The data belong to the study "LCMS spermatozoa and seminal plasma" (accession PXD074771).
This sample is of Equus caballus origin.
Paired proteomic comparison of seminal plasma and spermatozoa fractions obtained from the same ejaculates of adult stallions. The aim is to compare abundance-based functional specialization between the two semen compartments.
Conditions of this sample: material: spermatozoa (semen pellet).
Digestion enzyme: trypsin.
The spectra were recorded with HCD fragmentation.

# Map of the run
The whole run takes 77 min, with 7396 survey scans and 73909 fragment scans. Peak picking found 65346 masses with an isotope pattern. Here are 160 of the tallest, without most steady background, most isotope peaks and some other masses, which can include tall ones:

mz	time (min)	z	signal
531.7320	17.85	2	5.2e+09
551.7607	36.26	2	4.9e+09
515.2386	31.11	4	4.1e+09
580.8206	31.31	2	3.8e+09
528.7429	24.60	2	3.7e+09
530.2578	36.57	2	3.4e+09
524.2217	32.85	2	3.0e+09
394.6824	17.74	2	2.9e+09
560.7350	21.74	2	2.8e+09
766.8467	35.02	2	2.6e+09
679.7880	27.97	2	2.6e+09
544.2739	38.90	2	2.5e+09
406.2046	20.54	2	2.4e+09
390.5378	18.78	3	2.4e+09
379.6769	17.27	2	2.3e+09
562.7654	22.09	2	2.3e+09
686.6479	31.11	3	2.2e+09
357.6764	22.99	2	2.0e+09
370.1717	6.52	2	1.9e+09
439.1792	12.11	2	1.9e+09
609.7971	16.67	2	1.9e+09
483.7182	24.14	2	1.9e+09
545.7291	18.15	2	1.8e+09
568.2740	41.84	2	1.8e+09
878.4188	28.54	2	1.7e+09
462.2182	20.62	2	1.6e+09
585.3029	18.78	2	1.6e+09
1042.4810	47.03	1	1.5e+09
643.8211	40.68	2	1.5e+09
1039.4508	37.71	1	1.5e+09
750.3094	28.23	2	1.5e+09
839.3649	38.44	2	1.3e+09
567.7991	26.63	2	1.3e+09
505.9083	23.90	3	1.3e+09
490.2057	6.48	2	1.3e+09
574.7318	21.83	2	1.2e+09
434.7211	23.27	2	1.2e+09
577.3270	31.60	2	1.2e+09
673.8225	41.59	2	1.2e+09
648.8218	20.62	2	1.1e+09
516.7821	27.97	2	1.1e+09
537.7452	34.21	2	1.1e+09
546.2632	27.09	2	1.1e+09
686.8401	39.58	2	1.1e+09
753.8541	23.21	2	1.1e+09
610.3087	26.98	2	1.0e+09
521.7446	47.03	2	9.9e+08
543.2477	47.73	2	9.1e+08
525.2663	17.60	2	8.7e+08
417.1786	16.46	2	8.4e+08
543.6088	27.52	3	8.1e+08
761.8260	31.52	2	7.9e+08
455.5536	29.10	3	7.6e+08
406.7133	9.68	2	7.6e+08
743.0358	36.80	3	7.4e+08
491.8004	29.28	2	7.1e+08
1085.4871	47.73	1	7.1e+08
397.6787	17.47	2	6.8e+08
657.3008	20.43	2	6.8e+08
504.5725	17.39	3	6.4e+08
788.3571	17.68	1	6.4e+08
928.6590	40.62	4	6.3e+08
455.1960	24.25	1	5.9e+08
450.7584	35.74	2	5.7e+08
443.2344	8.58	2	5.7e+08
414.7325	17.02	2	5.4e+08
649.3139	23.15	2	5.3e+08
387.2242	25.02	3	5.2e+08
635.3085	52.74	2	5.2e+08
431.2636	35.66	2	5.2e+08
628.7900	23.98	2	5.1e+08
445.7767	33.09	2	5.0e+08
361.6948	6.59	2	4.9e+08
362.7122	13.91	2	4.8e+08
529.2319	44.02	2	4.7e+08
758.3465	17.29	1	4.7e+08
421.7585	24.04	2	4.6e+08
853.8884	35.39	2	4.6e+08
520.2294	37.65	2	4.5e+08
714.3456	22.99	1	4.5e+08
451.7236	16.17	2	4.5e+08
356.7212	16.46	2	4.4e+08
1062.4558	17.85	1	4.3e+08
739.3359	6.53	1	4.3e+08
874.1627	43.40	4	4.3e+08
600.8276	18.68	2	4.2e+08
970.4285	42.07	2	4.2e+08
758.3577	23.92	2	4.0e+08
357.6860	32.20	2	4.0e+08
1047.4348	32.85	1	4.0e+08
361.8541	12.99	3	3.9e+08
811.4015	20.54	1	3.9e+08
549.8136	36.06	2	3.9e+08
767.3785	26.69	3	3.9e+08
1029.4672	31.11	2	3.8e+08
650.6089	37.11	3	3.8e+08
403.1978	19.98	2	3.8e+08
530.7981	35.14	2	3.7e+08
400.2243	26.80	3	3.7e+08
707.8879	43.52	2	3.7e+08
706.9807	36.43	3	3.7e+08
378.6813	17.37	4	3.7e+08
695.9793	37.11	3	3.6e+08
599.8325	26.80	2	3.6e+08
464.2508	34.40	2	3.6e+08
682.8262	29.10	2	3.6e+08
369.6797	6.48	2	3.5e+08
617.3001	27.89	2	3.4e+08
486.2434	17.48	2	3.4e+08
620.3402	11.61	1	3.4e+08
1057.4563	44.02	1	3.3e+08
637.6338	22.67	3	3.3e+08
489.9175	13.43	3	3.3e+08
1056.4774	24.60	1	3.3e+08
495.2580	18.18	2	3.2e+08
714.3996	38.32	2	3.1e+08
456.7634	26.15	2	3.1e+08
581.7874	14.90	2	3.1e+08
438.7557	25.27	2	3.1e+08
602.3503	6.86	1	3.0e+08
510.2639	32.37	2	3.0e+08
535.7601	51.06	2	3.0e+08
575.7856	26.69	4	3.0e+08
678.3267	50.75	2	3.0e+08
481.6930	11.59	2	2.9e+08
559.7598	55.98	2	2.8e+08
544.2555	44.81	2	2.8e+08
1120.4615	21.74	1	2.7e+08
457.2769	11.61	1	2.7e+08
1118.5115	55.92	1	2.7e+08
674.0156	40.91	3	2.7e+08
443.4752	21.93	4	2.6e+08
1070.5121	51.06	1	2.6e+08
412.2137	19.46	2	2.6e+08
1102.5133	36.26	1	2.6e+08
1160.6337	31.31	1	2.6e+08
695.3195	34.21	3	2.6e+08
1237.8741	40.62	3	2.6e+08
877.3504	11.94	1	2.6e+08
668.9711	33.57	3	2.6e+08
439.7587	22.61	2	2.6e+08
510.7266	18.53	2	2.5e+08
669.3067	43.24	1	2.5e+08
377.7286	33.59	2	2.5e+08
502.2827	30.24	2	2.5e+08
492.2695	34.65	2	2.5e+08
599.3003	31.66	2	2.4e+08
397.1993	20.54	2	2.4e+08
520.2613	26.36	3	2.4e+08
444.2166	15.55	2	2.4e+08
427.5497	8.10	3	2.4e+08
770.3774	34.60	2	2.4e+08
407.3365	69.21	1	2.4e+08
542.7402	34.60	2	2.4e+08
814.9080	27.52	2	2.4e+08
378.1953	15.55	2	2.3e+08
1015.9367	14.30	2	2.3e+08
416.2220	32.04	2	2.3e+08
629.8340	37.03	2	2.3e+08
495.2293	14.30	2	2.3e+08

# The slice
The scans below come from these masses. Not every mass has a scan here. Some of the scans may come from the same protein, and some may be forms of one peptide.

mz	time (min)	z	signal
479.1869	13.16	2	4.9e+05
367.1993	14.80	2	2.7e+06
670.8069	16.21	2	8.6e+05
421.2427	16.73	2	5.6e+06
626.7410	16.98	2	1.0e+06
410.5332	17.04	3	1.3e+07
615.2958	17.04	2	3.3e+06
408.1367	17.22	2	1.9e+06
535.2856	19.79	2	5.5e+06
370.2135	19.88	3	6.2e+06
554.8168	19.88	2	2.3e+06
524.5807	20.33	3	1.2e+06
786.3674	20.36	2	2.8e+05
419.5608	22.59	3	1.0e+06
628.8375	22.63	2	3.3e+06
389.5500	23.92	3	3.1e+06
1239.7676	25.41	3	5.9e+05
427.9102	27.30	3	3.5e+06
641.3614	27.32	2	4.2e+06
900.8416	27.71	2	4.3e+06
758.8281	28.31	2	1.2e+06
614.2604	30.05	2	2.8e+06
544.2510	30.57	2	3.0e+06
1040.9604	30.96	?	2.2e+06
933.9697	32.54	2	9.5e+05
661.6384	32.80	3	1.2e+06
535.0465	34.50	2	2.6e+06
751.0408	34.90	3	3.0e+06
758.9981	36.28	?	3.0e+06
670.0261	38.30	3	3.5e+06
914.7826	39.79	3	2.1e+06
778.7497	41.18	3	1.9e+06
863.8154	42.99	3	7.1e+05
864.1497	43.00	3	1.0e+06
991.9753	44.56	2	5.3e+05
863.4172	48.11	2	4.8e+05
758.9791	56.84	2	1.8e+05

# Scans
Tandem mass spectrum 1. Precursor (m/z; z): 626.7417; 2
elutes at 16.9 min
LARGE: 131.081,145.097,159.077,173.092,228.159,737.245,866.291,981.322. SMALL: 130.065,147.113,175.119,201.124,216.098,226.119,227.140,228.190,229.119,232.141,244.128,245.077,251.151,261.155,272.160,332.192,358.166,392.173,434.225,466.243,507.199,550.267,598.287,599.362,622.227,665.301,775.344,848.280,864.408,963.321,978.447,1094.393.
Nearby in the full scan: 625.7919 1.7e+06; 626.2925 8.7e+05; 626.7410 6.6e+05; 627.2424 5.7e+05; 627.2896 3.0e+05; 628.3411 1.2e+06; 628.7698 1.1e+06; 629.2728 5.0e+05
Ranked matches:
  SALDEDDDC[+57.0215]GR, probability 99%
Peaks accounted for: {"131.081": "a2", "159.077": "b2", "175.119": "y1", "201.124": "internal LD-CO", "229.119": "internal LD", "232.141": "y2", "245.077": "internal DE", "272.160": "b3", "392.173": "y3", "507.199": "y4", "622.227": "y5", "737.245": "y6", "848.280": "y7-H2O", "866.291": "y7", "963.321": "y8-H2O", "981.322": "y8", "1094.393": "y9"}

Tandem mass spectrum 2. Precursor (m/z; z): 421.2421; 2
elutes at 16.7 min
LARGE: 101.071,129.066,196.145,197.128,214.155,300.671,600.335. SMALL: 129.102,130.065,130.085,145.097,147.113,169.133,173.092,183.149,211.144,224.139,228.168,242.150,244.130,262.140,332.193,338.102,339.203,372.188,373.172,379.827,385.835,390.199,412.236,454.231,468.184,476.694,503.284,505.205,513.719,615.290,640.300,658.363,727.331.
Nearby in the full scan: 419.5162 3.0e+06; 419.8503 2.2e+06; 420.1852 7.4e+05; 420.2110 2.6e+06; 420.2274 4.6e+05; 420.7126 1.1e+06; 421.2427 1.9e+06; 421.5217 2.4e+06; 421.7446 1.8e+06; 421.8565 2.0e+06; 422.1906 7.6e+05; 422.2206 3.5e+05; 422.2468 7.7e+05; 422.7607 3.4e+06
Ranked matches:
  QIPIQDK, probability 99%
Peaks accounted for: {"101.071": "a1", "129.102": "y1-H2O", "130.085": "y1-NH3", "147.113": "y1", "183.149": "internal IP-CO", "211.144": "internal IP", "214.155": "a2", "224.139": "b2-H2O", "242.150": "b2", "244.130": "y2-H2O", "262.140": "y2", "300.671": "y5++", "339.203": "b3", "372.188": "y3-H2O", "373.172": "y3-NH3", "390.199": "y3", "412.236": "p-H2O++", "454.231": "internal PIQD", "503.284": "y4", "600.335": "y5"}

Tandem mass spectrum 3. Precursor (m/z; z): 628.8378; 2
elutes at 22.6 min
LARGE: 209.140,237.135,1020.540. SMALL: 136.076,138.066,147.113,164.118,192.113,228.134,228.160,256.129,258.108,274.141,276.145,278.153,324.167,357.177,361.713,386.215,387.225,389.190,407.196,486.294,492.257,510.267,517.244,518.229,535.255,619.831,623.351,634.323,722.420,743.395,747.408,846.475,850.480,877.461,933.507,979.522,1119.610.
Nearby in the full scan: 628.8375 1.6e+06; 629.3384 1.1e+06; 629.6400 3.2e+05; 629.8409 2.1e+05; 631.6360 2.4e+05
Ranked matches:
  HVSSVIVQEMK, probability 99%
Peaks accounted for: {"147.113": "y1", "209.140": "a2", "228.134": "internal VQ", "237.135": "b2", "256.129": "internal VSS-H2O", "258.108": "internal QE", "274.141": "internal VSS", "278.153": "y2", "324.167": "b3", "357.177": "internal VQE", "361.713": "b7++", "387.225": "internal SSVI", "389.190": "y3-H2O", "407.196": "y3", "492.257": "b5-H2O", "510.267": "b5", "517.244": "y4-H2O", "518.229": "y4-NH3", "535.255": "y4", "619.831": "p-H2O++", "623.351": "b6", "634.323": "y5", "722.420": "b7", "747.408": "y6", "846.475": "y7", "850.480": "b8", "933.507": "y8", "979.522": "b9", "1020.540": "y9", "1119.610": "y10"}

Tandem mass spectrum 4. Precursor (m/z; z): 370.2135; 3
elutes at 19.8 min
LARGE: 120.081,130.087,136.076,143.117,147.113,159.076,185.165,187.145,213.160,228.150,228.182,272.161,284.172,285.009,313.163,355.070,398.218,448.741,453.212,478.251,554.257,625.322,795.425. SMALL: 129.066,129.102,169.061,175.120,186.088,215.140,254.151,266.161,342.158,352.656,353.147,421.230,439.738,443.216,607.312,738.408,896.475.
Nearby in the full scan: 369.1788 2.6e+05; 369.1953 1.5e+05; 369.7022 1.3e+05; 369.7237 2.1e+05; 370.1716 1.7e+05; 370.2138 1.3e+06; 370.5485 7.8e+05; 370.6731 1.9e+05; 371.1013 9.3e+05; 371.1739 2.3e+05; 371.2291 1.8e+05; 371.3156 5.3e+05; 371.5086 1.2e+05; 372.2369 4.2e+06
Ranked matches:
  VLTGIFGHHK, probability 99%
Peaks accounted for: {"120.081": "imm F", "129.102": "y1-H2O", "130.087": "y1-NH3", "147.113": "y1", "159.076": "internal TG", "185.165": "a2", "187.145": "internal LT-CO", "213.160": "b2", "215.140": "internal LT", "254.151": "internal LTG-H2O", "266.161": "y2-H2O", "272.161": "internal LTG", "284.172": "y2", "313.163": "y5++", "342.158": "internal FGH", "398.218": "y7++", "421.230": "y3", "439.738": "y8-H2O++", "448.741": "y8++", "478.251": "y4", "625.322": "y5", "738.408": "y6", "795.425": "y7", "896.475": "y8"}

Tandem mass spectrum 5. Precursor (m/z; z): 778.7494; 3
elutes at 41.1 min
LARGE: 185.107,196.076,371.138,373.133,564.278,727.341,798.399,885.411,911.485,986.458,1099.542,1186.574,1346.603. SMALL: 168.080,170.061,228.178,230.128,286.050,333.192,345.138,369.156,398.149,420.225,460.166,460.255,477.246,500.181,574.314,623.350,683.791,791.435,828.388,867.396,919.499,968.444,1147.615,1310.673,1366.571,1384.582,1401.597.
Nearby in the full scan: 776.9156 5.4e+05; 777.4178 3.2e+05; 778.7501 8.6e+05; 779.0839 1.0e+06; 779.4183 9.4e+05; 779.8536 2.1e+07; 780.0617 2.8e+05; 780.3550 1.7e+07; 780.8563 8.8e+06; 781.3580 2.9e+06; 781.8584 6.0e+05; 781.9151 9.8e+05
Ranked matches:
  TLLHGTPAQIDYILGQYTTTK, probability 90%
Peaks accounted for: {"460.255": "b9++", "574.314": "b11++", "623.350": "b6", "791.435": "b8", "798.399": "y7", "911.485": "y8", "919.499": "b9", "1147.615": "b11", "1310.673": "b12"}

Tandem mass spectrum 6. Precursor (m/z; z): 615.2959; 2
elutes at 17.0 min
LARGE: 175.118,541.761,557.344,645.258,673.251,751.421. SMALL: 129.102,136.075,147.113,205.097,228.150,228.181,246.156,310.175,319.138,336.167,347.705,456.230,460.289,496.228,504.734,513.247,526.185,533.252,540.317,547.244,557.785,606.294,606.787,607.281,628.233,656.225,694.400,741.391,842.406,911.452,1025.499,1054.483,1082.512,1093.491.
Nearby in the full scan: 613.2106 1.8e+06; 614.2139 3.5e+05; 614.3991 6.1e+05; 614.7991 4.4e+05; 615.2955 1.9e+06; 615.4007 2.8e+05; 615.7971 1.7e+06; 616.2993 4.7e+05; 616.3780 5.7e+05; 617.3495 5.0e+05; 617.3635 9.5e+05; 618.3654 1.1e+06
Ranked matches:
  FGNC[+57.0215]GHPTLAR, probability 99%
Peaks accounted for: {"175.118": "y1", "205.097": "b2", "246.156": "y2", "319.138": "b3", "336.167": "internal HPT", "347.705": "y6++", "456.230": "y8++", "460.289": "y4", "504.734": "y9-NH3++", "513.247": "y9++", "533.252": "y10-NH3++", "540.317": "y5-NH3", "541.761": "y10++", "557.344": "y5", "606.294": "p-H2O++", "606.787": "p-NH3++", "645.258": "a6", "656.225": "b6-NH3", "673.251": "b6", "694.400": "y6", "751.421": "y7", "911.452": "y8", "1025.499": "y9", "1082.512": "y10"}

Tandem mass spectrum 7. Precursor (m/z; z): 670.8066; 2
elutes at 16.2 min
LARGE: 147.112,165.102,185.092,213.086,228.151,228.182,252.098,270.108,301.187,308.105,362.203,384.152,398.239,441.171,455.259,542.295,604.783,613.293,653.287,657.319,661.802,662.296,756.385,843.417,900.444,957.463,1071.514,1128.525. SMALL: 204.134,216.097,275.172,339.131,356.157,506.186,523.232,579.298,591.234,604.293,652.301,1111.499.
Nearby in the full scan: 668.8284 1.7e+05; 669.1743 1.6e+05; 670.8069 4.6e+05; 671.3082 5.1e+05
Ranked matches:
  DPGNGGSVDSGPPGK, probability 99%
Peaks accounted for: {"147.112": "y1", "185.092": "a2", "204.134": "y2", "213.086": "b2", "252.098": "b3-H2O", "270.108": "b3", "301.187": "y3", "356.157": "a4", "384.152": "b4", "398.239": "y4", "441.171": "b5", "455.259": "y5", "542.295": "y6", "604.293": "y14-H2O++", "604.783": "y14-NH3++", "613.293": "y14++", "657.319": "y7", "661.802": "p-H2O++", "662.296": "p-NH3++", "756.385": "y8", "843.417": "y9", "900.444": "y10", "957.463": "y11", "1071.514": "y12", "1111.499": "y13-NH3", "1128.525": "y13"}

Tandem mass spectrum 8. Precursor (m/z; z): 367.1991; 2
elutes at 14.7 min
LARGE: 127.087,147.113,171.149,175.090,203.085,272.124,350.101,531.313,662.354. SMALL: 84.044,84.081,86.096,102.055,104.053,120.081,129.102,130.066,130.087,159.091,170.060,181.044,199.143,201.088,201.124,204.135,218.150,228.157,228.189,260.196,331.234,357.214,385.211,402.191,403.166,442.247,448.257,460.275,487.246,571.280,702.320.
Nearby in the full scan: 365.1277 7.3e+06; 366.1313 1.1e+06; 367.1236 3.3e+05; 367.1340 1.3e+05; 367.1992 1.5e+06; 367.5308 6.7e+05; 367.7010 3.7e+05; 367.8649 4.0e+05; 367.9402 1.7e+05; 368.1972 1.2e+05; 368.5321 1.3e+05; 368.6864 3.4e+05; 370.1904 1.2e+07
Ranked matches:
  AMAEAIK, probability 99%
Peaks accounted for: {"84.044": "imm E-H2O", "84.081": "imm K-NH3", "86.096": "imm L/I", "102.055": "imm E", "104.053": "imm M", "129.102": "y1-H2O", "130.087": "y1-NH3", "147.113": "y1", "175.090": "a2", "201.088": "internal AE", "203.085": "b2", "260.196": "y2", "272.124": "internal AEA", "331.234": "y3", "385.211": "internal AEAI", "403.166": "b4", "460.275": "y4", "531.313": "y5", "662.354": "y6"}

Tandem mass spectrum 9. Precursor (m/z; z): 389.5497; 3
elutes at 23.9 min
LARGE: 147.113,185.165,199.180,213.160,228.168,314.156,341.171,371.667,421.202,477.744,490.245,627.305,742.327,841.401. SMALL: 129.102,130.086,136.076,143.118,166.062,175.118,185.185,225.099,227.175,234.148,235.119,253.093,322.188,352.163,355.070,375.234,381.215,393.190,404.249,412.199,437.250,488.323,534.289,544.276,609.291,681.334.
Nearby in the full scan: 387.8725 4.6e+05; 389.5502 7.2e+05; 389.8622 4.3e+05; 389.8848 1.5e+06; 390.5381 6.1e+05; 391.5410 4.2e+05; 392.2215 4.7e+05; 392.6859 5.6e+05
Ranked matches:
  VLIVDHPSMR, probability 99%
Peaks accounted for: {"175.118": "y1", "185.165": "a2", "199.180": "internal LI-CO", "213.160": "b2", "225.099": "internal DH-CO", "227.175": "internal LI", "235.119": "internal HP", "253.093": "internal DH", "314.156": "y5++", "352.163": "internal VDH", "371.667": "y6++", "393.190": "y3", "412.199": "y7-H2O++", "421.202": "y7++", "477.744": "y8++", "490.245": "y4", "534.289": "y9++", "609.291": "y5-H2O", "627.305": "y5", "742.327": "y6", "841.401": "y7"}

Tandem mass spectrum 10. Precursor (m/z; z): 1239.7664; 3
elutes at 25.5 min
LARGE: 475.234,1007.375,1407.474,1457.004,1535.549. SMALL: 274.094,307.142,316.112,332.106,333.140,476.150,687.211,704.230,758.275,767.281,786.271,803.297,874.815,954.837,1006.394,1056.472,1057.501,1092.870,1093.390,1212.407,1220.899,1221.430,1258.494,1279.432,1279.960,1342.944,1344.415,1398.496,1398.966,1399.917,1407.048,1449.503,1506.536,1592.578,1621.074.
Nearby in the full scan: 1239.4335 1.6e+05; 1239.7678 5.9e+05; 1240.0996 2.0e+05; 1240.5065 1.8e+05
Ranked matches:
  DAEC[+57.0215]GNGVVEEDEQC[+57.0215]DC[+57.0215]GSAC[+57.0215]DDHPC[+57.0215]C[+57.0215]DPAC[+57.0215]K picked at isotope +1, probability 90%
Peaks accounted for: {"307.142": "y2", "316.112": "b3", "332.106": "internal C[+57.0215]GN", "475.234": "y4", "476.150": "b4", "687.211": "b7-NH3", "704.230": "b7", "786.271": "b8-NH3", "803.297": "b8", "1007.375": "y8", "1092.870": "y18++", "1212.407": "y20-H2O++", "1398.966": "y23-H2O++", "1535.549": "y26++", "1592.578": "y27++", "1621.074": "y28++"}

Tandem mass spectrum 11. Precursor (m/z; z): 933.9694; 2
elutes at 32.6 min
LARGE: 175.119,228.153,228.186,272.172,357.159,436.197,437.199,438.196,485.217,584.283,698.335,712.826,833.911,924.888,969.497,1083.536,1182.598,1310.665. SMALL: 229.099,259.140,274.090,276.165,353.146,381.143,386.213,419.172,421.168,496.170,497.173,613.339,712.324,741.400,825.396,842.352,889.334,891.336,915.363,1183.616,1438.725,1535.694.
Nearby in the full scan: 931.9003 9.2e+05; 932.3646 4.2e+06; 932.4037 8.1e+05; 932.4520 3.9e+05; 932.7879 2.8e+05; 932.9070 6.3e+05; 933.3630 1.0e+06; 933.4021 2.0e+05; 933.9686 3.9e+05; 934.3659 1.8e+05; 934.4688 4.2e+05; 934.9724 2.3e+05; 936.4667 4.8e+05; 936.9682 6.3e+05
Ranked matches:
  VTPMQQVNPRQQVNPM, probability 90%
Peaks accounted for: {"229.099": "y2-H2O", "357.159": "internal PMQ", "485.217": "internal PMQQ", "584.283": "internal PMQQV", "825.396": "y14-NH3++", "833.911": "y14++", "969.497": "y8", "1083.536": "y9", "1182.598": "y10", "1310.665": "y11", "1438.725": "y12"}

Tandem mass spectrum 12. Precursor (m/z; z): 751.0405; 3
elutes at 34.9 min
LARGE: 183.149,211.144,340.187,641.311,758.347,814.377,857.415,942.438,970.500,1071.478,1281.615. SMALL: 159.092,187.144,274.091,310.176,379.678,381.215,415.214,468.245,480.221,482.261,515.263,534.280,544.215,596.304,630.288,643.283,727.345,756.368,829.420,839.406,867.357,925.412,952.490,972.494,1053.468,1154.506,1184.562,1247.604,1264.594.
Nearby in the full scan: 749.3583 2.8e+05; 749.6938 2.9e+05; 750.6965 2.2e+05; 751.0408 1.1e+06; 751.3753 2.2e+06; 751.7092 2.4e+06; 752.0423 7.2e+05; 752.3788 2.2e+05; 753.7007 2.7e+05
Ranked matches:
  TIYHDQVIPLEQSMNTAYK, probability 99%
Peaks accounted for: {"183.149": "internal IP-CO", "187.144": "a2", "211.144": "internal IP", "310.176": "y2", "340.187": "internal PLE", "379.678": "b6++", "381.215": "y3", "468.245": "internal PLEQ", "480.221": "internal HDQV", "482.261": "y4", "515.263": "b4", "534.280": "b9++", "544.215": "internal YHDQ", "596.304": "y5", "630.288": "b5", "641.311": "y11++", "727.345": "y6", "758.347": "b6", "814.377": "y7", "829.420": "a7", "839.406": "b7-H2O", "857.415": "b7", "925.412": "y8-NH3", "942.438": "y8", "952.490": "b8-H2O", "970.500": "b8", "1053.468": "y9-H2O", "1071.478": "y9", "1184.562": "y10", "1264.594": "y11-NH3", "1281.615": "y11"}

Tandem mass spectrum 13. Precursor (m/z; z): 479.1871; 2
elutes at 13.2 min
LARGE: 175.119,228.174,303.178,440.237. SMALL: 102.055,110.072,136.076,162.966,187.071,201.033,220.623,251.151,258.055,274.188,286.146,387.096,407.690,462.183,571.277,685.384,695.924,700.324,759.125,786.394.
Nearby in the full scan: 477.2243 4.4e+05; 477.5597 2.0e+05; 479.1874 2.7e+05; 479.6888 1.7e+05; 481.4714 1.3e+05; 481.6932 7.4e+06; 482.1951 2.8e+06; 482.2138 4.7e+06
Ranked matches:
  C[+39.9949]GGEMHQR, probability 90%
Peaks accounted for: {"102.055": "imm E", "110.072": "imm H", "175.119": "y1", "187.071": "internal GE", "201.033": "b2", "258.055": "b3", "286.146": "y4++", "303.178": "y2", "387.096": "b4", "407.690": "y7++", "440.237": "y3", "571.277": "y4", "700.324": "y5"}

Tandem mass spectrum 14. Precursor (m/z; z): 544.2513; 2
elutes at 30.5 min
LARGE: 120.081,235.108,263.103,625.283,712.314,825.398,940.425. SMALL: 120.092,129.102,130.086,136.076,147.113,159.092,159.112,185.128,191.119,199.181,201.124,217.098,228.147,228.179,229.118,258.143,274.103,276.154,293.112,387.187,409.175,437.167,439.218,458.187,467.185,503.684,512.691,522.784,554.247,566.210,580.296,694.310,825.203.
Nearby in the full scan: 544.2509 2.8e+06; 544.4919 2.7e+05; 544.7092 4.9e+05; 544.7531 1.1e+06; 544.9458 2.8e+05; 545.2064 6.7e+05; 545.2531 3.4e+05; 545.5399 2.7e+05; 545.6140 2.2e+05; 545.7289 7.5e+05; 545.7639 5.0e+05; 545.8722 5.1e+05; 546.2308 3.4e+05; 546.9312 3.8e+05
Ranked matches:
  FDISADYEK, probability 99%
Peaks accounted for: {"120.081": "imm F", "129.102": "y1-H2O", "130.086": "y1-NH3", "136.076": "imm Y", "147.113": "y1", "201.124": "internal IS", "229.118": "internal DI", "235.108": "a2", "258.143": "y2-H2O", "263.103": "b2", "274.103": "internal SAD", "276.154": "y2", "293.112": "internal YE", "387.187": "internal DISA", "437.167": "internal SADY", "439.218": "y3", "554.247": "y4", "625.283": "y5", "694.310": "y6-H2O", "712.314": "y6", "825.398": "y7", "940.425": "y8"}

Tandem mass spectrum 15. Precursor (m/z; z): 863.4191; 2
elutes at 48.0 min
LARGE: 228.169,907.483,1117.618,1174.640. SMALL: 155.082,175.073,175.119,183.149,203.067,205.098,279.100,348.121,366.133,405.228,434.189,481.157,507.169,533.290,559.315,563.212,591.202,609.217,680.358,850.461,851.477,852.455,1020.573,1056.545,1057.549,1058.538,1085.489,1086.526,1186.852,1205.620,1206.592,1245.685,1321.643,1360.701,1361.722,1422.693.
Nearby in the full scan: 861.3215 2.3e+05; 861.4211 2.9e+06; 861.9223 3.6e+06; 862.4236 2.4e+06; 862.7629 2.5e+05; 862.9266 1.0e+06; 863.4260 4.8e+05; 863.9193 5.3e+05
Ranked matches:
  DSYDAGPIGGLFQMVR, probability 99%
Peaks accounted for: {"155.082": "internal GP", "175.073": "a2", "175.119": "y1", "203.067": "b2", "279.100": "internal YD", "348.121": "b3-H2O", "366.133": "b3", "405.228": "y3", "481.157": "b4", "533.290": "y4", "559.315": "y10++", "591.202": "b6-H2O", "609.217": "b6", "680.358": "y5", "850.461": "y7", "907.483": "y8", "1020.573": "y9", "1117.618": "y10", "1174.640": "y11", "1245.685": "y12", "1360.701": "y13"}

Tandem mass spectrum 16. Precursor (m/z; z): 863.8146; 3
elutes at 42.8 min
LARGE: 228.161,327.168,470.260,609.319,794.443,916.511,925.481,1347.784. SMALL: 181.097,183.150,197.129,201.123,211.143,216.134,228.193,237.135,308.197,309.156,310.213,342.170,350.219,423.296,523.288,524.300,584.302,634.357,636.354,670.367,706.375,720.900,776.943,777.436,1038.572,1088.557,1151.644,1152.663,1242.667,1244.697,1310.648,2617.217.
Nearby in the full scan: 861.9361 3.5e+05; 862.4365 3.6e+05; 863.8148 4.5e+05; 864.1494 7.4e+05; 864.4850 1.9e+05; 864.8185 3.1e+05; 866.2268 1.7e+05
Ranked matches:
  VHLMQPPIPTQPVILMPLNPPEK, probability 99%
Peaks accounted for: {"183.150": "internal PI-CO", "197.129": "internal PV", "211.143": "internal PI", "237.135": "b2", "308.197": "internal PPI", "309.156": "internal NPP", "310.213": "internal PVI", "327.168": "internal PTQ", "350.219": "b3", "423.296": "internal PVIL", "470.260": "y4", "523.288": "internal PTQPV", "584.302": "y5", "609.319": "b5", "634.357": "internal PPIPTQ", "670.367": "b12++", "706.375": "b6", "794.443": "y7", "916.511": "b8", "925.481": "y8", "1038.572": "y9", "1151.644": "y10", "1242.667": "b11", "1347.784": "y12"}

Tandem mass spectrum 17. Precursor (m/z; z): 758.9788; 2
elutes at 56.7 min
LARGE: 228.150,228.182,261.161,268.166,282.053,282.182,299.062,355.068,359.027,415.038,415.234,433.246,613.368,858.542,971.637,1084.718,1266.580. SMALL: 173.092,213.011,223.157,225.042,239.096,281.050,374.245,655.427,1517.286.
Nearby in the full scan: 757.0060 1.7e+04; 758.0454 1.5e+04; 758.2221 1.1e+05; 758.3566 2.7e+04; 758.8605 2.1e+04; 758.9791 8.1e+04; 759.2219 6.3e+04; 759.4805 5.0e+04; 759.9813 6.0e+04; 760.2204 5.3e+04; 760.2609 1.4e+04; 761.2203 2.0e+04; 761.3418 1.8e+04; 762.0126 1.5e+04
Ranked matches:
  ATIFLLPAIIFAVK, probability 90%
Peaks accounted for: {"173.092": "b2", "268.166": "b3-H2O", "282.182": "internal LPA", "374.245": "internal IFL", "415.234": "b4-H2O", "433.246": "b4", "613.368": "internal PAIIFA", "858.542": "y8", "971.637": "y9", "1084.718": "y10"}

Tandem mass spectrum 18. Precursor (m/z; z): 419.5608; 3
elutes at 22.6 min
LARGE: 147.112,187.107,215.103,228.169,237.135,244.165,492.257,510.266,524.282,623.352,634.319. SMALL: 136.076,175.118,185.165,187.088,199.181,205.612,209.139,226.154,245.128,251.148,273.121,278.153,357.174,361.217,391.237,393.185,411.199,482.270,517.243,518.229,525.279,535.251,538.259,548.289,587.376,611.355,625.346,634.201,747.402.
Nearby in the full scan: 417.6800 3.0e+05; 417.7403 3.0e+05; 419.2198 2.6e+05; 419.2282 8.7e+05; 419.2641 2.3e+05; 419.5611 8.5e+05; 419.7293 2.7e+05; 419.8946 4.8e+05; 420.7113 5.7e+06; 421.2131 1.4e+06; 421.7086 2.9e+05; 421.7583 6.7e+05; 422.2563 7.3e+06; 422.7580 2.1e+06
Same neutral mass as scan 3, at another charge and at about the same time. Recurring here: scan 3's b2, b5, b6, y1, y2, y4, y5 and y6.
Ranked matches:
  HVSSVIVQEMK, probability 99%
Peaks accounted for: {"147.112": "y1", "187.107": "internal VS", "209.139": "a2", "237.135": "b2", "278.153": "y2", "357.174": "internal VQE", "393.185": "b4-H2O", "411.199": "b4", "482.270": "a5", "492.257": "b5-H2O", "510.266": "b5", "517.243": "y4-H2O", "518.229": "y4-NH3", "535.251": "y4", "623.352": "b6", "634.319": "y5", "747.402": "y6"}

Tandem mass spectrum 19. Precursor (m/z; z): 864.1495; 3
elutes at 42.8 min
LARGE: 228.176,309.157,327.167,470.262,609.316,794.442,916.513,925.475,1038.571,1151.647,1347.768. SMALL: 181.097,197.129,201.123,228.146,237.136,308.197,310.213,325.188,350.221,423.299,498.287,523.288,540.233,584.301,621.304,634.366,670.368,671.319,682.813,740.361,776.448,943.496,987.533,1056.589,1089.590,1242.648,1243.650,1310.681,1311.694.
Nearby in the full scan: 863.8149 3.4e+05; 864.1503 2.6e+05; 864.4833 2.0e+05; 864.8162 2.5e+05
Ranked matches:
  VHLMQPPIPTQPVILMPLNPPEK picked at isotope +1, probability 99%
Peaks accounted for: {"197.129": "internal PV", "237.136": "b2", "308.197": "internal PPI", "309.157": "internal NPP", "310.213": "internal PVI", "325.188": "internal QPV", "327.167": "internal PTQ", "350.221": "b3", "423.299": "internal PVIL", "470.262": "y4", "498.287": "b9-H2O++", "523.288": "internal PTQPV", "584.301": "y5", "609.316": "b5", "670.368": "b12++", "776.448": "b14++", "794.442": "y7", "916.513": "b8", "925.475": "y8", "1038.571": "y9", "1151.647": "y10", "1242.648": "b11", "1243.650": "b11 isotope", "1347.768": "y12"}

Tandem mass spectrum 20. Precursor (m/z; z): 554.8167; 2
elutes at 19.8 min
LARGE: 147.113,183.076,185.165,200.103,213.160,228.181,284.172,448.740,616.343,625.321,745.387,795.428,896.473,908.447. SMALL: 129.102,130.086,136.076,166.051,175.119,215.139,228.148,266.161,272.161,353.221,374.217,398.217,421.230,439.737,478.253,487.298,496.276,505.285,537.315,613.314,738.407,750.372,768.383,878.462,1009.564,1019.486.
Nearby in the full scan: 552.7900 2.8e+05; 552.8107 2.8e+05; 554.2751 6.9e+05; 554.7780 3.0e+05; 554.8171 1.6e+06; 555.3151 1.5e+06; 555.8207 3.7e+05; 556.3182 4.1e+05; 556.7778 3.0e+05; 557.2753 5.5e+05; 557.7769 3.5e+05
Same neutral mass as scan 4, in a different charge state and at about the same time. Shared peaks include that scan's y3, y4, y5, y6, y7, y7++, y8 and y8++.
Ranked matches:
  VLTGIFGHHK, probability 99%
Peaks accounted for: {"129.102": "y1-H2O", "130.086": "y1-NH3", "147.113": "y1", "185.165": "a2", "213.160": "b2", "215.139": "internal LT", "266.161": "y2-H2O", "272.161": "internal LTG", "284.172": "y2", "353.221": "b4-H2O", "398.217": "y7++", "421.230": "y3", "439.737": "y8-H2O++", "448.740": "y8++", "478.253": "y4", "496.276": "y9-H2O++", "505.285": "y9++", "625.321": "y5", "738.407": "y6", "795.428": "y7", "878.462": "y8-H2O", "896.473": "y8", "1009.564": "y9"}
Probable second peptide in the scan: AQYEEIAQR (2+), giving y1 175.119, b2 200.103, y3 374.217, y4 487.298, y5 616.343, y6 745.387, y7 908.447

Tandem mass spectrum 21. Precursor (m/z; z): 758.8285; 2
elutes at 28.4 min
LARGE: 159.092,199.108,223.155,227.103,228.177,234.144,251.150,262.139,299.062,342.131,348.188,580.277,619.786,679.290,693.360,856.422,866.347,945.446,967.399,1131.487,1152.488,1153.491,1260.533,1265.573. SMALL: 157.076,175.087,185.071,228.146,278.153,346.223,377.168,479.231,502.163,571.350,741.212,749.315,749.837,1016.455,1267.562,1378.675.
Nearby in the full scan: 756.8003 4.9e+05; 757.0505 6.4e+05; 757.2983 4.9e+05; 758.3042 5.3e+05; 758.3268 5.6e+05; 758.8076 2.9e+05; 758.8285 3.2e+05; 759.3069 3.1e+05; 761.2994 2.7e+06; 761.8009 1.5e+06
Ranked matches:
  SAPEDC[+57.0215]YITMNSK picked at isotope +1, probability 99%
Peaks accounted for: {"234.144": "y2", "342.131": "internal PED", "348.188": "y3", "479.231": "y4", "502.163": "internal PEDC[+57.0215]", "580.277": "y5", "679.290": "y11++", "693.360": "y6", "749.315": "p-H2O++", "856.422": "y7", "1016.455": "y8", "1131.487": "y9", "1260.533": "y10"}

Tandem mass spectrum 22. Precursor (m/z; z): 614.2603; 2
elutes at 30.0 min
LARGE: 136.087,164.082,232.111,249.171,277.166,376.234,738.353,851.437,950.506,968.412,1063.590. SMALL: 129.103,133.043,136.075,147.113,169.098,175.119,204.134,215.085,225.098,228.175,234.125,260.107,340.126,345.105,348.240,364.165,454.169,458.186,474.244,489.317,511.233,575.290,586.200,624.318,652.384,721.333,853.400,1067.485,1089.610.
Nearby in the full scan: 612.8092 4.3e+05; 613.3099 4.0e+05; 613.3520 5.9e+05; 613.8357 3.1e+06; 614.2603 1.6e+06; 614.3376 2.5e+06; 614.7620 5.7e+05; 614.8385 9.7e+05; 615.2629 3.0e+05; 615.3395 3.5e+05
Ranked matches:
  C[+57.0215]VDDNIFC[+57.0215]GK, probability 99%
Peaks accounted for: {"129.103": "y1-H2O", "133.043": "a1", "147.113": "y1", "204.134": "y2", "232.111": "a2", "260.107": "b2", "345.105": "internal DDN", "364.165": "y3", "458.186": "internal DDNI", "511.233": "y4", "624.318": "y5", "721.333": "y6-NH3", "968.412": "y8", "1067.485": "y9"}

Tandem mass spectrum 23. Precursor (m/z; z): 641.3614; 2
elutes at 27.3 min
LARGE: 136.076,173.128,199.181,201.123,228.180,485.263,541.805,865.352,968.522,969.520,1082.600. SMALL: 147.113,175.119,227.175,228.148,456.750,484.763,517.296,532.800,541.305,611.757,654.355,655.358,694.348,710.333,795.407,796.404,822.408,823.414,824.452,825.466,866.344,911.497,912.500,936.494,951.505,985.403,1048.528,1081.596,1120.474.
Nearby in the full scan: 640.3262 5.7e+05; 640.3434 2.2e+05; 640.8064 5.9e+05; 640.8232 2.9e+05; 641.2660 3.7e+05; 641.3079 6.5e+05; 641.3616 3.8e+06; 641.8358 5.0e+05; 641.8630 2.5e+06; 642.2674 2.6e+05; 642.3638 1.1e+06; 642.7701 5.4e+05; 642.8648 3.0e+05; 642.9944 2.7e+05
Ranked matches:
  SLLGSGIHEQLK, probability 99%
Peaks accounted for: {"147.113": "y1", "173.128": "a2", "201.123": "b2", "484.763": "y9++", "517.296": "y4", "532.800": "y10-NH3++", "541.305": "y10++", "654.355": "y5", "824.452": "y7", "911.497": "y8", "951.505": "y9-NH3", "968.522": "y9", "1081.596": "y10"}

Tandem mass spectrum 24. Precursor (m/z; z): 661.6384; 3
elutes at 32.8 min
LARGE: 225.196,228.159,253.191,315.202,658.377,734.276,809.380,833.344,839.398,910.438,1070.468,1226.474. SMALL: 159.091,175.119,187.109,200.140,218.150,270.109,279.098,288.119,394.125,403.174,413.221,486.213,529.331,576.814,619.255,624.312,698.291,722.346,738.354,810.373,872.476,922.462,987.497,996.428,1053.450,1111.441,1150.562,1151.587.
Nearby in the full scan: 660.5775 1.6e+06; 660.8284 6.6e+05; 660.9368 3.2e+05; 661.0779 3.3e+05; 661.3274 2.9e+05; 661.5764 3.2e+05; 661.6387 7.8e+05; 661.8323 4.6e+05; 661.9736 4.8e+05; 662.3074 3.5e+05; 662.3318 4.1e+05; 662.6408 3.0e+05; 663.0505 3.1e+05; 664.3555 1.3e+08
Ranked matches:
  RMDSEDVYDDVETIPAK, probability 99%
Peaks accounted for: {"200.140": "y2-H2O", "218.150": "y2", "279.098": "internal YD", "315.202": "y3", "394.125": "internal YDD", "403.174": "b3", "529.331": "y5", "619.255": "b5", "658.377": "y6", "734.276": "b6", "738.354": "y13-H2O++", "833.344": "b7", "872.476": "y8", "987.497": "y9", "996.428": "b8", "1111.441": "b9", "1150.562": "y10", "1226.474": "b10"}
Probable second peptide in the scan: ADTLLSGSTSGWK (2+), giving b3 288.119, y7 722.346, y8 809.380, y9 922.462

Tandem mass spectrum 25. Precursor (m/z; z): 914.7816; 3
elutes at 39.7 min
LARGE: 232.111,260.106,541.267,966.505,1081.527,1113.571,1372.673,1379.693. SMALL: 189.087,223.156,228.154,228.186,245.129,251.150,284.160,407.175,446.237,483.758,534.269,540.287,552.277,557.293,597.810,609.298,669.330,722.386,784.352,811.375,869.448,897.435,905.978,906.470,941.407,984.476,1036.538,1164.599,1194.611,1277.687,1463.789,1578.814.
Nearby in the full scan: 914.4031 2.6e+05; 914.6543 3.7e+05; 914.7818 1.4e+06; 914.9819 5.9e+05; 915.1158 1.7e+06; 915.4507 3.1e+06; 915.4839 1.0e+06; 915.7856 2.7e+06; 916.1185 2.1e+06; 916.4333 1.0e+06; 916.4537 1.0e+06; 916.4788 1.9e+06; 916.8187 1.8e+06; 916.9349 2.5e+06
Ranked matches:
  TSLSQLDYNNNLGQLPSLDEHIDR, probability 90%
Peaks accounted for: {"189.087": "b2", "284.160": "b3-H2O", "540.287": "y4", "541.267": "y9++", "597.810": "y10++", "669.330": "y5", "784.352": "y6", "897.435": "y7", "984.476": "y8", "1081.527": "y9", "1194.611": "y10", "1379.693": "y12"}
Probable second peptide in the scan: HLDSVLQQLQTEVYR (2+), giving b2 251.150, b5 552.277, y8 1036.538, y9 1164.599, y10 1277.687, y12 1463.789, y13 1578.814

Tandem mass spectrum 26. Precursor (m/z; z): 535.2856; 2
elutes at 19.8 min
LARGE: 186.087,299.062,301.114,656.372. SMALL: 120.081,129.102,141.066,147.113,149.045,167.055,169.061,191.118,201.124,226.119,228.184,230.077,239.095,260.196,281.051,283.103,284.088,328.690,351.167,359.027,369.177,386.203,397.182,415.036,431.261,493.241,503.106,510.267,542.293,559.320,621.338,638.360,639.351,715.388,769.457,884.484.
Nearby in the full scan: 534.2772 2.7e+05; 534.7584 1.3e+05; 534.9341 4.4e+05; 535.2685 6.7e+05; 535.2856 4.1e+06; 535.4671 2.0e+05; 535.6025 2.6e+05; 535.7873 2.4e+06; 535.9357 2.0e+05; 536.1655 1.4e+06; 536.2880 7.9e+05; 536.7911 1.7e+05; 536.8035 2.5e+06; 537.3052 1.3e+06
Ranked matches:
  ANDLPQGNLK, probability 99%
Peaks accounted for: {"129.102": "y1-H2O", "147.113": "y1", "169.061": "b2-NH3", "186.087": "b2", "226.119": "internal PQ", "230.077": "internal ND", "260.196": "y2", "283.103": "b3-H2O", "284.088": "b3-NH3", "301.114": "b3", "328.690": "y6++", "397.182": "internal PQGN", "431.261": "y4", "493.241": "b5-H2O", "510.267": "internal PQGNL", "542.293": "y5-NH3", "559.320": "y5", "639.351": "y6-NH3", "656.372": "y6", "769.457": "y7", "884.484": "y8"}

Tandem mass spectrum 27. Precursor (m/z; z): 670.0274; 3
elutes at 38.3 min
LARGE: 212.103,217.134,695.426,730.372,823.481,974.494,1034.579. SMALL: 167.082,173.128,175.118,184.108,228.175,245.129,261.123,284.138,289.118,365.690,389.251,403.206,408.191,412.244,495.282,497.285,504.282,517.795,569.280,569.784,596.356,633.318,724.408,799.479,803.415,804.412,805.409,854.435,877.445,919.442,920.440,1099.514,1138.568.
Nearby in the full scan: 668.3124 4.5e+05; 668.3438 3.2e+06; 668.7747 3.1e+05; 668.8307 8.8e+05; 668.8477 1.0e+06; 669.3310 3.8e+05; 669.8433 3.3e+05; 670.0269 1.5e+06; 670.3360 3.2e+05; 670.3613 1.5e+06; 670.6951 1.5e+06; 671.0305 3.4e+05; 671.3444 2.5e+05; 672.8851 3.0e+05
Ranked matches:
  VFLHVVQPNPFPEDTLR, probability 99%
Peaks accounted for: {"175.118": "y1", "184.108": "internal PN-CO", "212.103": "internal PN", "217.134": "internal PF-CO", "245.129": "internal PF", "365.690": "y6++", "389.251": "y3", "412.244": "b7++", "497.285": "b4", "504.282": "y4", "517.795": "b9++", "596.356": "b5", "633.318": "y5", "695.426": "b6", "730.372": "y6", "823.481": "b7", "877.445": "y7", "974.494": "y8", "1034.579": "b9"}

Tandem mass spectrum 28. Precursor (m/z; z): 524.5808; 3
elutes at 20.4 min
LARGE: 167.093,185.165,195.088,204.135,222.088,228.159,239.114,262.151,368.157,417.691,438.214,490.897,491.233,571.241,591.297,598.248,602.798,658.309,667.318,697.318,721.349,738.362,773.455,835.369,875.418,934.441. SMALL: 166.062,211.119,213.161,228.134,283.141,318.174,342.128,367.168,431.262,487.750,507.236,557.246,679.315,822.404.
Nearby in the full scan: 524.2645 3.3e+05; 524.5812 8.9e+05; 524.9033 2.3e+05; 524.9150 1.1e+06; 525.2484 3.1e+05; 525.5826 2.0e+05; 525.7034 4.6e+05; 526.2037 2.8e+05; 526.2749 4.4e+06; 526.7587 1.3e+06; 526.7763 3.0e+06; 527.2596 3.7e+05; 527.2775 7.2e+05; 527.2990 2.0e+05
Ranked matches:
  THETEVHFC[+57.0215]INGK, probability 99%
Peaks accounted for: {"204.135": "y2", "211.119": "a2", "228.134": "internal IN", "239.114": "b2", "318.174": "y3", "368.157": "b3", "417.691": "b7++", "431.262": "y4", "438.214": "y7++", "487.750": "y8++", "490.897": "y12+++", "491.233": "y12+++ isotope", "571.241": "b9++", "591.297": "y5", "598.248": "b5", "602.798": "y10++", "658.309": "y11-H2O++", "667.318": "y11++", "697.318": "b6", "738.362": "y6", "875.418": "y7"}

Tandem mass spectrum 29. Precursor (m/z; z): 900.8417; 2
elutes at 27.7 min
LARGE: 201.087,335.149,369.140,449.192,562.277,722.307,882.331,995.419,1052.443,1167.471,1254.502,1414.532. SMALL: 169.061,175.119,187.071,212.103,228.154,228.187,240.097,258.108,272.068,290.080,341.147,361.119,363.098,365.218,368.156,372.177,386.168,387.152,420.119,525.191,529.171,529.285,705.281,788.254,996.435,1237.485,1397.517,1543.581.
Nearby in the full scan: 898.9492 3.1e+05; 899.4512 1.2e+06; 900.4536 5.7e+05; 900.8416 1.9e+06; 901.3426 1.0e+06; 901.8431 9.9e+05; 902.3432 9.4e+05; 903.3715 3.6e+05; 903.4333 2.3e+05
Ranked matches:
  EGAEC[+57.0215]SDGLC[+57.0215]C[+57.0215]LNC[+57.0215]R, probability 99%
Peaks accounted for: {"169.061": "b2-H2O", "175.119": "y1", "187.071": "b2", "201.087": "internal AE", "240.097": "b3-H2O", "258.108": "b3", "272.068": "internal EC[+57.0215]-H2O", "290.080": "internal EC[+57.0215]", "335.149": "y2", "361.119": "internal AEC[+57.0215]", "363.098": "internal C[+57.0215]SD", "369.140": "b4-H2O", "387.152": "b4", "420.119": "internal C[+57.0215]SDG", "449.192": "y3", "529.171": "b5-H2O", "562.277": "y4", "705.281": "y5-NH3", "722.307": "y5", "788.254": "b8-H2O", "882.331": "y6", "995.419": "y7", "1052.443": "y8", "1167.471": "y9", "1237.485": "y10-NH3", "1254.502": "y10", "1397.517": "y11-NH3", "1414.532": "y11", "1543.581": "y12"}

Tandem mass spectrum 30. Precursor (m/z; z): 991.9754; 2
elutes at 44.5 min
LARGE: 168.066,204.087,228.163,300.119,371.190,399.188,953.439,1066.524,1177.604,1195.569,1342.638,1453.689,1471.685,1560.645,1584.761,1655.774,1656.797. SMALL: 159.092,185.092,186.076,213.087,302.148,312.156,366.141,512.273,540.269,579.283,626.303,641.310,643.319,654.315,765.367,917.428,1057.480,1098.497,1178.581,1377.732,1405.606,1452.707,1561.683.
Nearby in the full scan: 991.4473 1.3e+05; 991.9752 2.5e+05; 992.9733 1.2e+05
Ranked matches:
  SPDVLEFELPAMNYETK, probability 99%
Peaks accounted for: {"185.092": "b2", "213.087": "internal PD", "300.119": "b3", "312.156": "internal PDV", "371.190": "a4", "399.188": "b4", "512.273": "b5", "540.269": "y4", "641.310": "b6", "654.315": "y5", "917.428": "b8", "953.439": "y8", "1066.524": "y9", "1195.569": "y10", "1342.638": "y11", "1471.685": "y12", "1584.761": "y13"}

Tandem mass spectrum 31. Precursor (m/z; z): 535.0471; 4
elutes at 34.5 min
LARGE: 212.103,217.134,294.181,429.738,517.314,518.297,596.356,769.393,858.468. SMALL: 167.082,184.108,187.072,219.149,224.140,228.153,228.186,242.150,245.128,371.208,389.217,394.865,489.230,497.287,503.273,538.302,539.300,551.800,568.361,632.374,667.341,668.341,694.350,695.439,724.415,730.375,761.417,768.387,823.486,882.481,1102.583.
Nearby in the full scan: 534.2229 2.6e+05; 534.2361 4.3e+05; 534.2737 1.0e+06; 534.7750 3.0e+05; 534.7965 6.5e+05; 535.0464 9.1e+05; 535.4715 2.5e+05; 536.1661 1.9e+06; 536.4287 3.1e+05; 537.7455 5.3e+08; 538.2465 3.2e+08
Ranked matches:
  VFLHVVQPNPFPEDTLRK picked at isotope +1, probability 90%
Peaks accounted for: {"219.149": "a2", "429.738": "y7++", "497.287": "b4", "503.273": "y8++", "551.800": "y9++", "568.361": "a5", "596.356": "b5", "632.374": "y5", "761.417": "y6", "823.486": "b7", "858.468": "y7", "1102.583": "y9"}

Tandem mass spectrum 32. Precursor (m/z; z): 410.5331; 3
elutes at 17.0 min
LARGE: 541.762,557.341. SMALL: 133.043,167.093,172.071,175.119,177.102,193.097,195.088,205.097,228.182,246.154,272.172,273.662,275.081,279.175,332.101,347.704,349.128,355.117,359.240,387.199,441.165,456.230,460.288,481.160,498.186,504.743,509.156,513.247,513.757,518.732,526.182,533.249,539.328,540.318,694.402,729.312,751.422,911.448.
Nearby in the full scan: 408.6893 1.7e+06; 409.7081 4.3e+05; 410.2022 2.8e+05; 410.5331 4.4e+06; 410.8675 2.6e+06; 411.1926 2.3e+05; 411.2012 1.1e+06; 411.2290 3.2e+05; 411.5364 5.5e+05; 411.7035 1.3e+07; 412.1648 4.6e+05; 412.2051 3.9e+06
The same neutral mass as scan 6, in a different charge state and at about the same time. The peaks in common include scan 6's y5, y6, y6++, y7, y8, y8++, y9++ and y10++.
Ranked matches:
  FGNC[+57.0215]GHPTLAR, probability 99%
Peaks accounted for: {"133.043": "imm C(cam)", "167.093": "internal GH-CO", "172.071": "internal GN", "175.119": "y1", "177.102": "a2", "195.088": "internal GH", "205.097": "b2", "246.154": "y2", "275.081": "internal NC[+57.0215]", "279.175": "y5++", "332.101": "internal GNC[+57.0215]", "347.704": "y6++", "355.117": "internal C[+57.0215]GH", "359.240": "y3", "456.230": "y8++", "460.288": "y4", "513.247": "y9++", "533.249": "y10-NH3++", "539.328": "y5-H2O", "540.318": "y5-NH3", "541.762": "y10++", "557.341": "y5", "694.402": "y6", "751.422": "y7", "911.448": "y8"}

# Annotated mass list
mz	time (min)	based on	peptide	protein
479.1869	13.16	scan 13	C[+39.9949]GGEMHQR	PROM1
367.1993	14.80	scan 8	AMAEAIK	PROM1
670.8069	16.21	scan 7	DPGNGGSVDSGPPGK	Disintegrin and metalloproteinase domain-containing protein 1a-like (F7D753)
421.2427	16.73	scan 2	QIPIQDK	PROM1
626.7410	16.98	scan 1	SALDEDDDC[+57.0215]GR	SORT1
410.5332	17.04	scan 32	FGNC[+57.0215]GHPTLAR	Disintegrin and metalloproteinase domain-containing protein 1a-like (F7D753)
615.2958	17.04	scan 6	FGNC[+57.0215]GHPTLAR	Disintegrin and metalloproteinase domain-containing protein 1a-like (F7D753)
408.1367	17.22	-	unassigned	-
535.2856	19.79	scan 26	ANDLPQGNLK	PROM1
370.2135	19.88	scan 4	VLTGIFGHHK	Jacalin-type lectin domain-containing protein (A0A3Q2KS55)
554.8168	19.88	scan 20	VLTGIFGHHK	Jacalin-type lectin domain-containing protein (A0A3Q2KS55)
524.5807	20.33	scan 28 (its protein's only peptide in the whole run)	THETEVHFC[+57.0215]INGK	Beta-defensin (A0A3Q2HM34) (rests on one peptide)
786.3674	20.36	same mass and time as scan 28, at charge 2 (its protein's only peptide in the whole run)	THETEVHFC[+57.0215]INGK	Beta-defensin (A0A3Q2HM34) (rests on one peptide)
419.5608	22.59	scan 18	HVSSVIVQEMK	PROM1
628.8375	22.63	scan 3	HVSSVIVQEMK	PROM1
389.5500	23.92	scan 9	VLIVDHPSMR	STXBP2
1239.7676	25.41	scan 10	DAEC[+57.0215]GNGVVEEDEQC[+57.0215]DC[+57.0215]GSAC[+57.0215]DDHPC[+57.0215]C[+57.0215]DPAC[+57.0215]K picked at isotope +1	Disintegrin and metalloproteinase domain-containing protein 1a-like (F7D753)
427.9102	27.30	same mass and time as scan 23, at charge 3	SLLGSGIHEQLK	PROM1
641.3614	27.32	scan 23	SLLGSGIHEQLK	PROM1
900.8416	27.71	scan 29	EGAEC[+57.0215]SDGLC[+57.0215]C[+57.0215]LNC[+57.0215]R	Disintegrin and metalloproteinase domain-containing protein 1a-like (F7D753)
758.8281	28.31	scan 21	SAPEDC[+57.0215]YITMNSK picked at isotope +1	Disintegrin and metalloproteinase domain-containing protein 1a-like (F7D753)
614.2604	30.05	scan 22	C[+57.0215]VDDNIFC[+57.0215]GK	Disintegrin and metalloproteinase domain-containing protein 1a-like (F7D753)
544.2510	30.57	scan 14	FDISADYEK	PROM1
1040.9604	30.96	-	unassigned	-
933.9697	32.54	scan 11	VTPMQQVNPRQQVNPM	Uncharacterized protein (A0A3Q2H3V5)
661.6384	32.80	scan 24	RMDSEDVYDDVETIPAK	PROM1
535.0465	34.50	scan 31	VFLHVVQPNPFPEDTLRK picked at isotope +1	PROM1
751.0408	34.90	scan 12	TIYHDQVIPLEQSMNTAYK	PROM1
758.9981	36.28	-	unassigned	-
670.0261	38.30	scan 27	VFLHVVQPNPFPEDTLR	PROM1
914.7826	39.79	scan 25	TSLSQLDYNNNLGQLPSLDEHIDR	PROM1
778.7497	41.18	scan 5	TLLHGTPAQIDYILGQYTTTK	PROM1
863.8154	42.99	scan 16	VHLMQPPIPTQPVILMPLNPPEK	Uncharacterized protein (A0A3Q2H3V5)
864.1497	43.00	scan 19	VHLMQPPIPTQPVILMPLNPPEK picked at isotope +1	Uncharacterized protein (A0A3Q2H3V5)
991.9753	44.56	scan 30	SPDVLEFELPAMNYETK	PROM1
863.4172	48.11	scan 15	DSYDAGPIGGLFQMVR	PROM1
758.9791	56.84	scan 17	ATIFLLPAIIFAVK	PROM1

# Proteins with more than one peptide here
- Scans 2, 3, 5, 8, 12, 13, 14, 15, 17, 18, 23, 24, 25, 26, 27, 30 and 31: 16 peptides of Prominin 1 (PROM1, A0A9L0RQ25). These scans cover residues 28-78, 84-92, 130-137, 194-214, 226-237, 249-255, 312-335, 390-396, 650-659, 671-689, 722-732, 793-806 and 813-829 of its 831 residues.
- Scans 6, 7, 10, 21, 22, 29 and 32: 6 peptides of Disintegrin and metalloproteinase domain-containing protein 1a-like (LOC100057504, F7D753). These scans cover residues 442-473, 476-490, 558-570, 574-584, 590-599 and 702-716 of its 872 residues.
- Scans 11, 16 and 19: 2 peptides of Uncharacterized protein (A0A3Q2H3V5). These scans cover residues 55-70 and 97-119 of its 193 residues.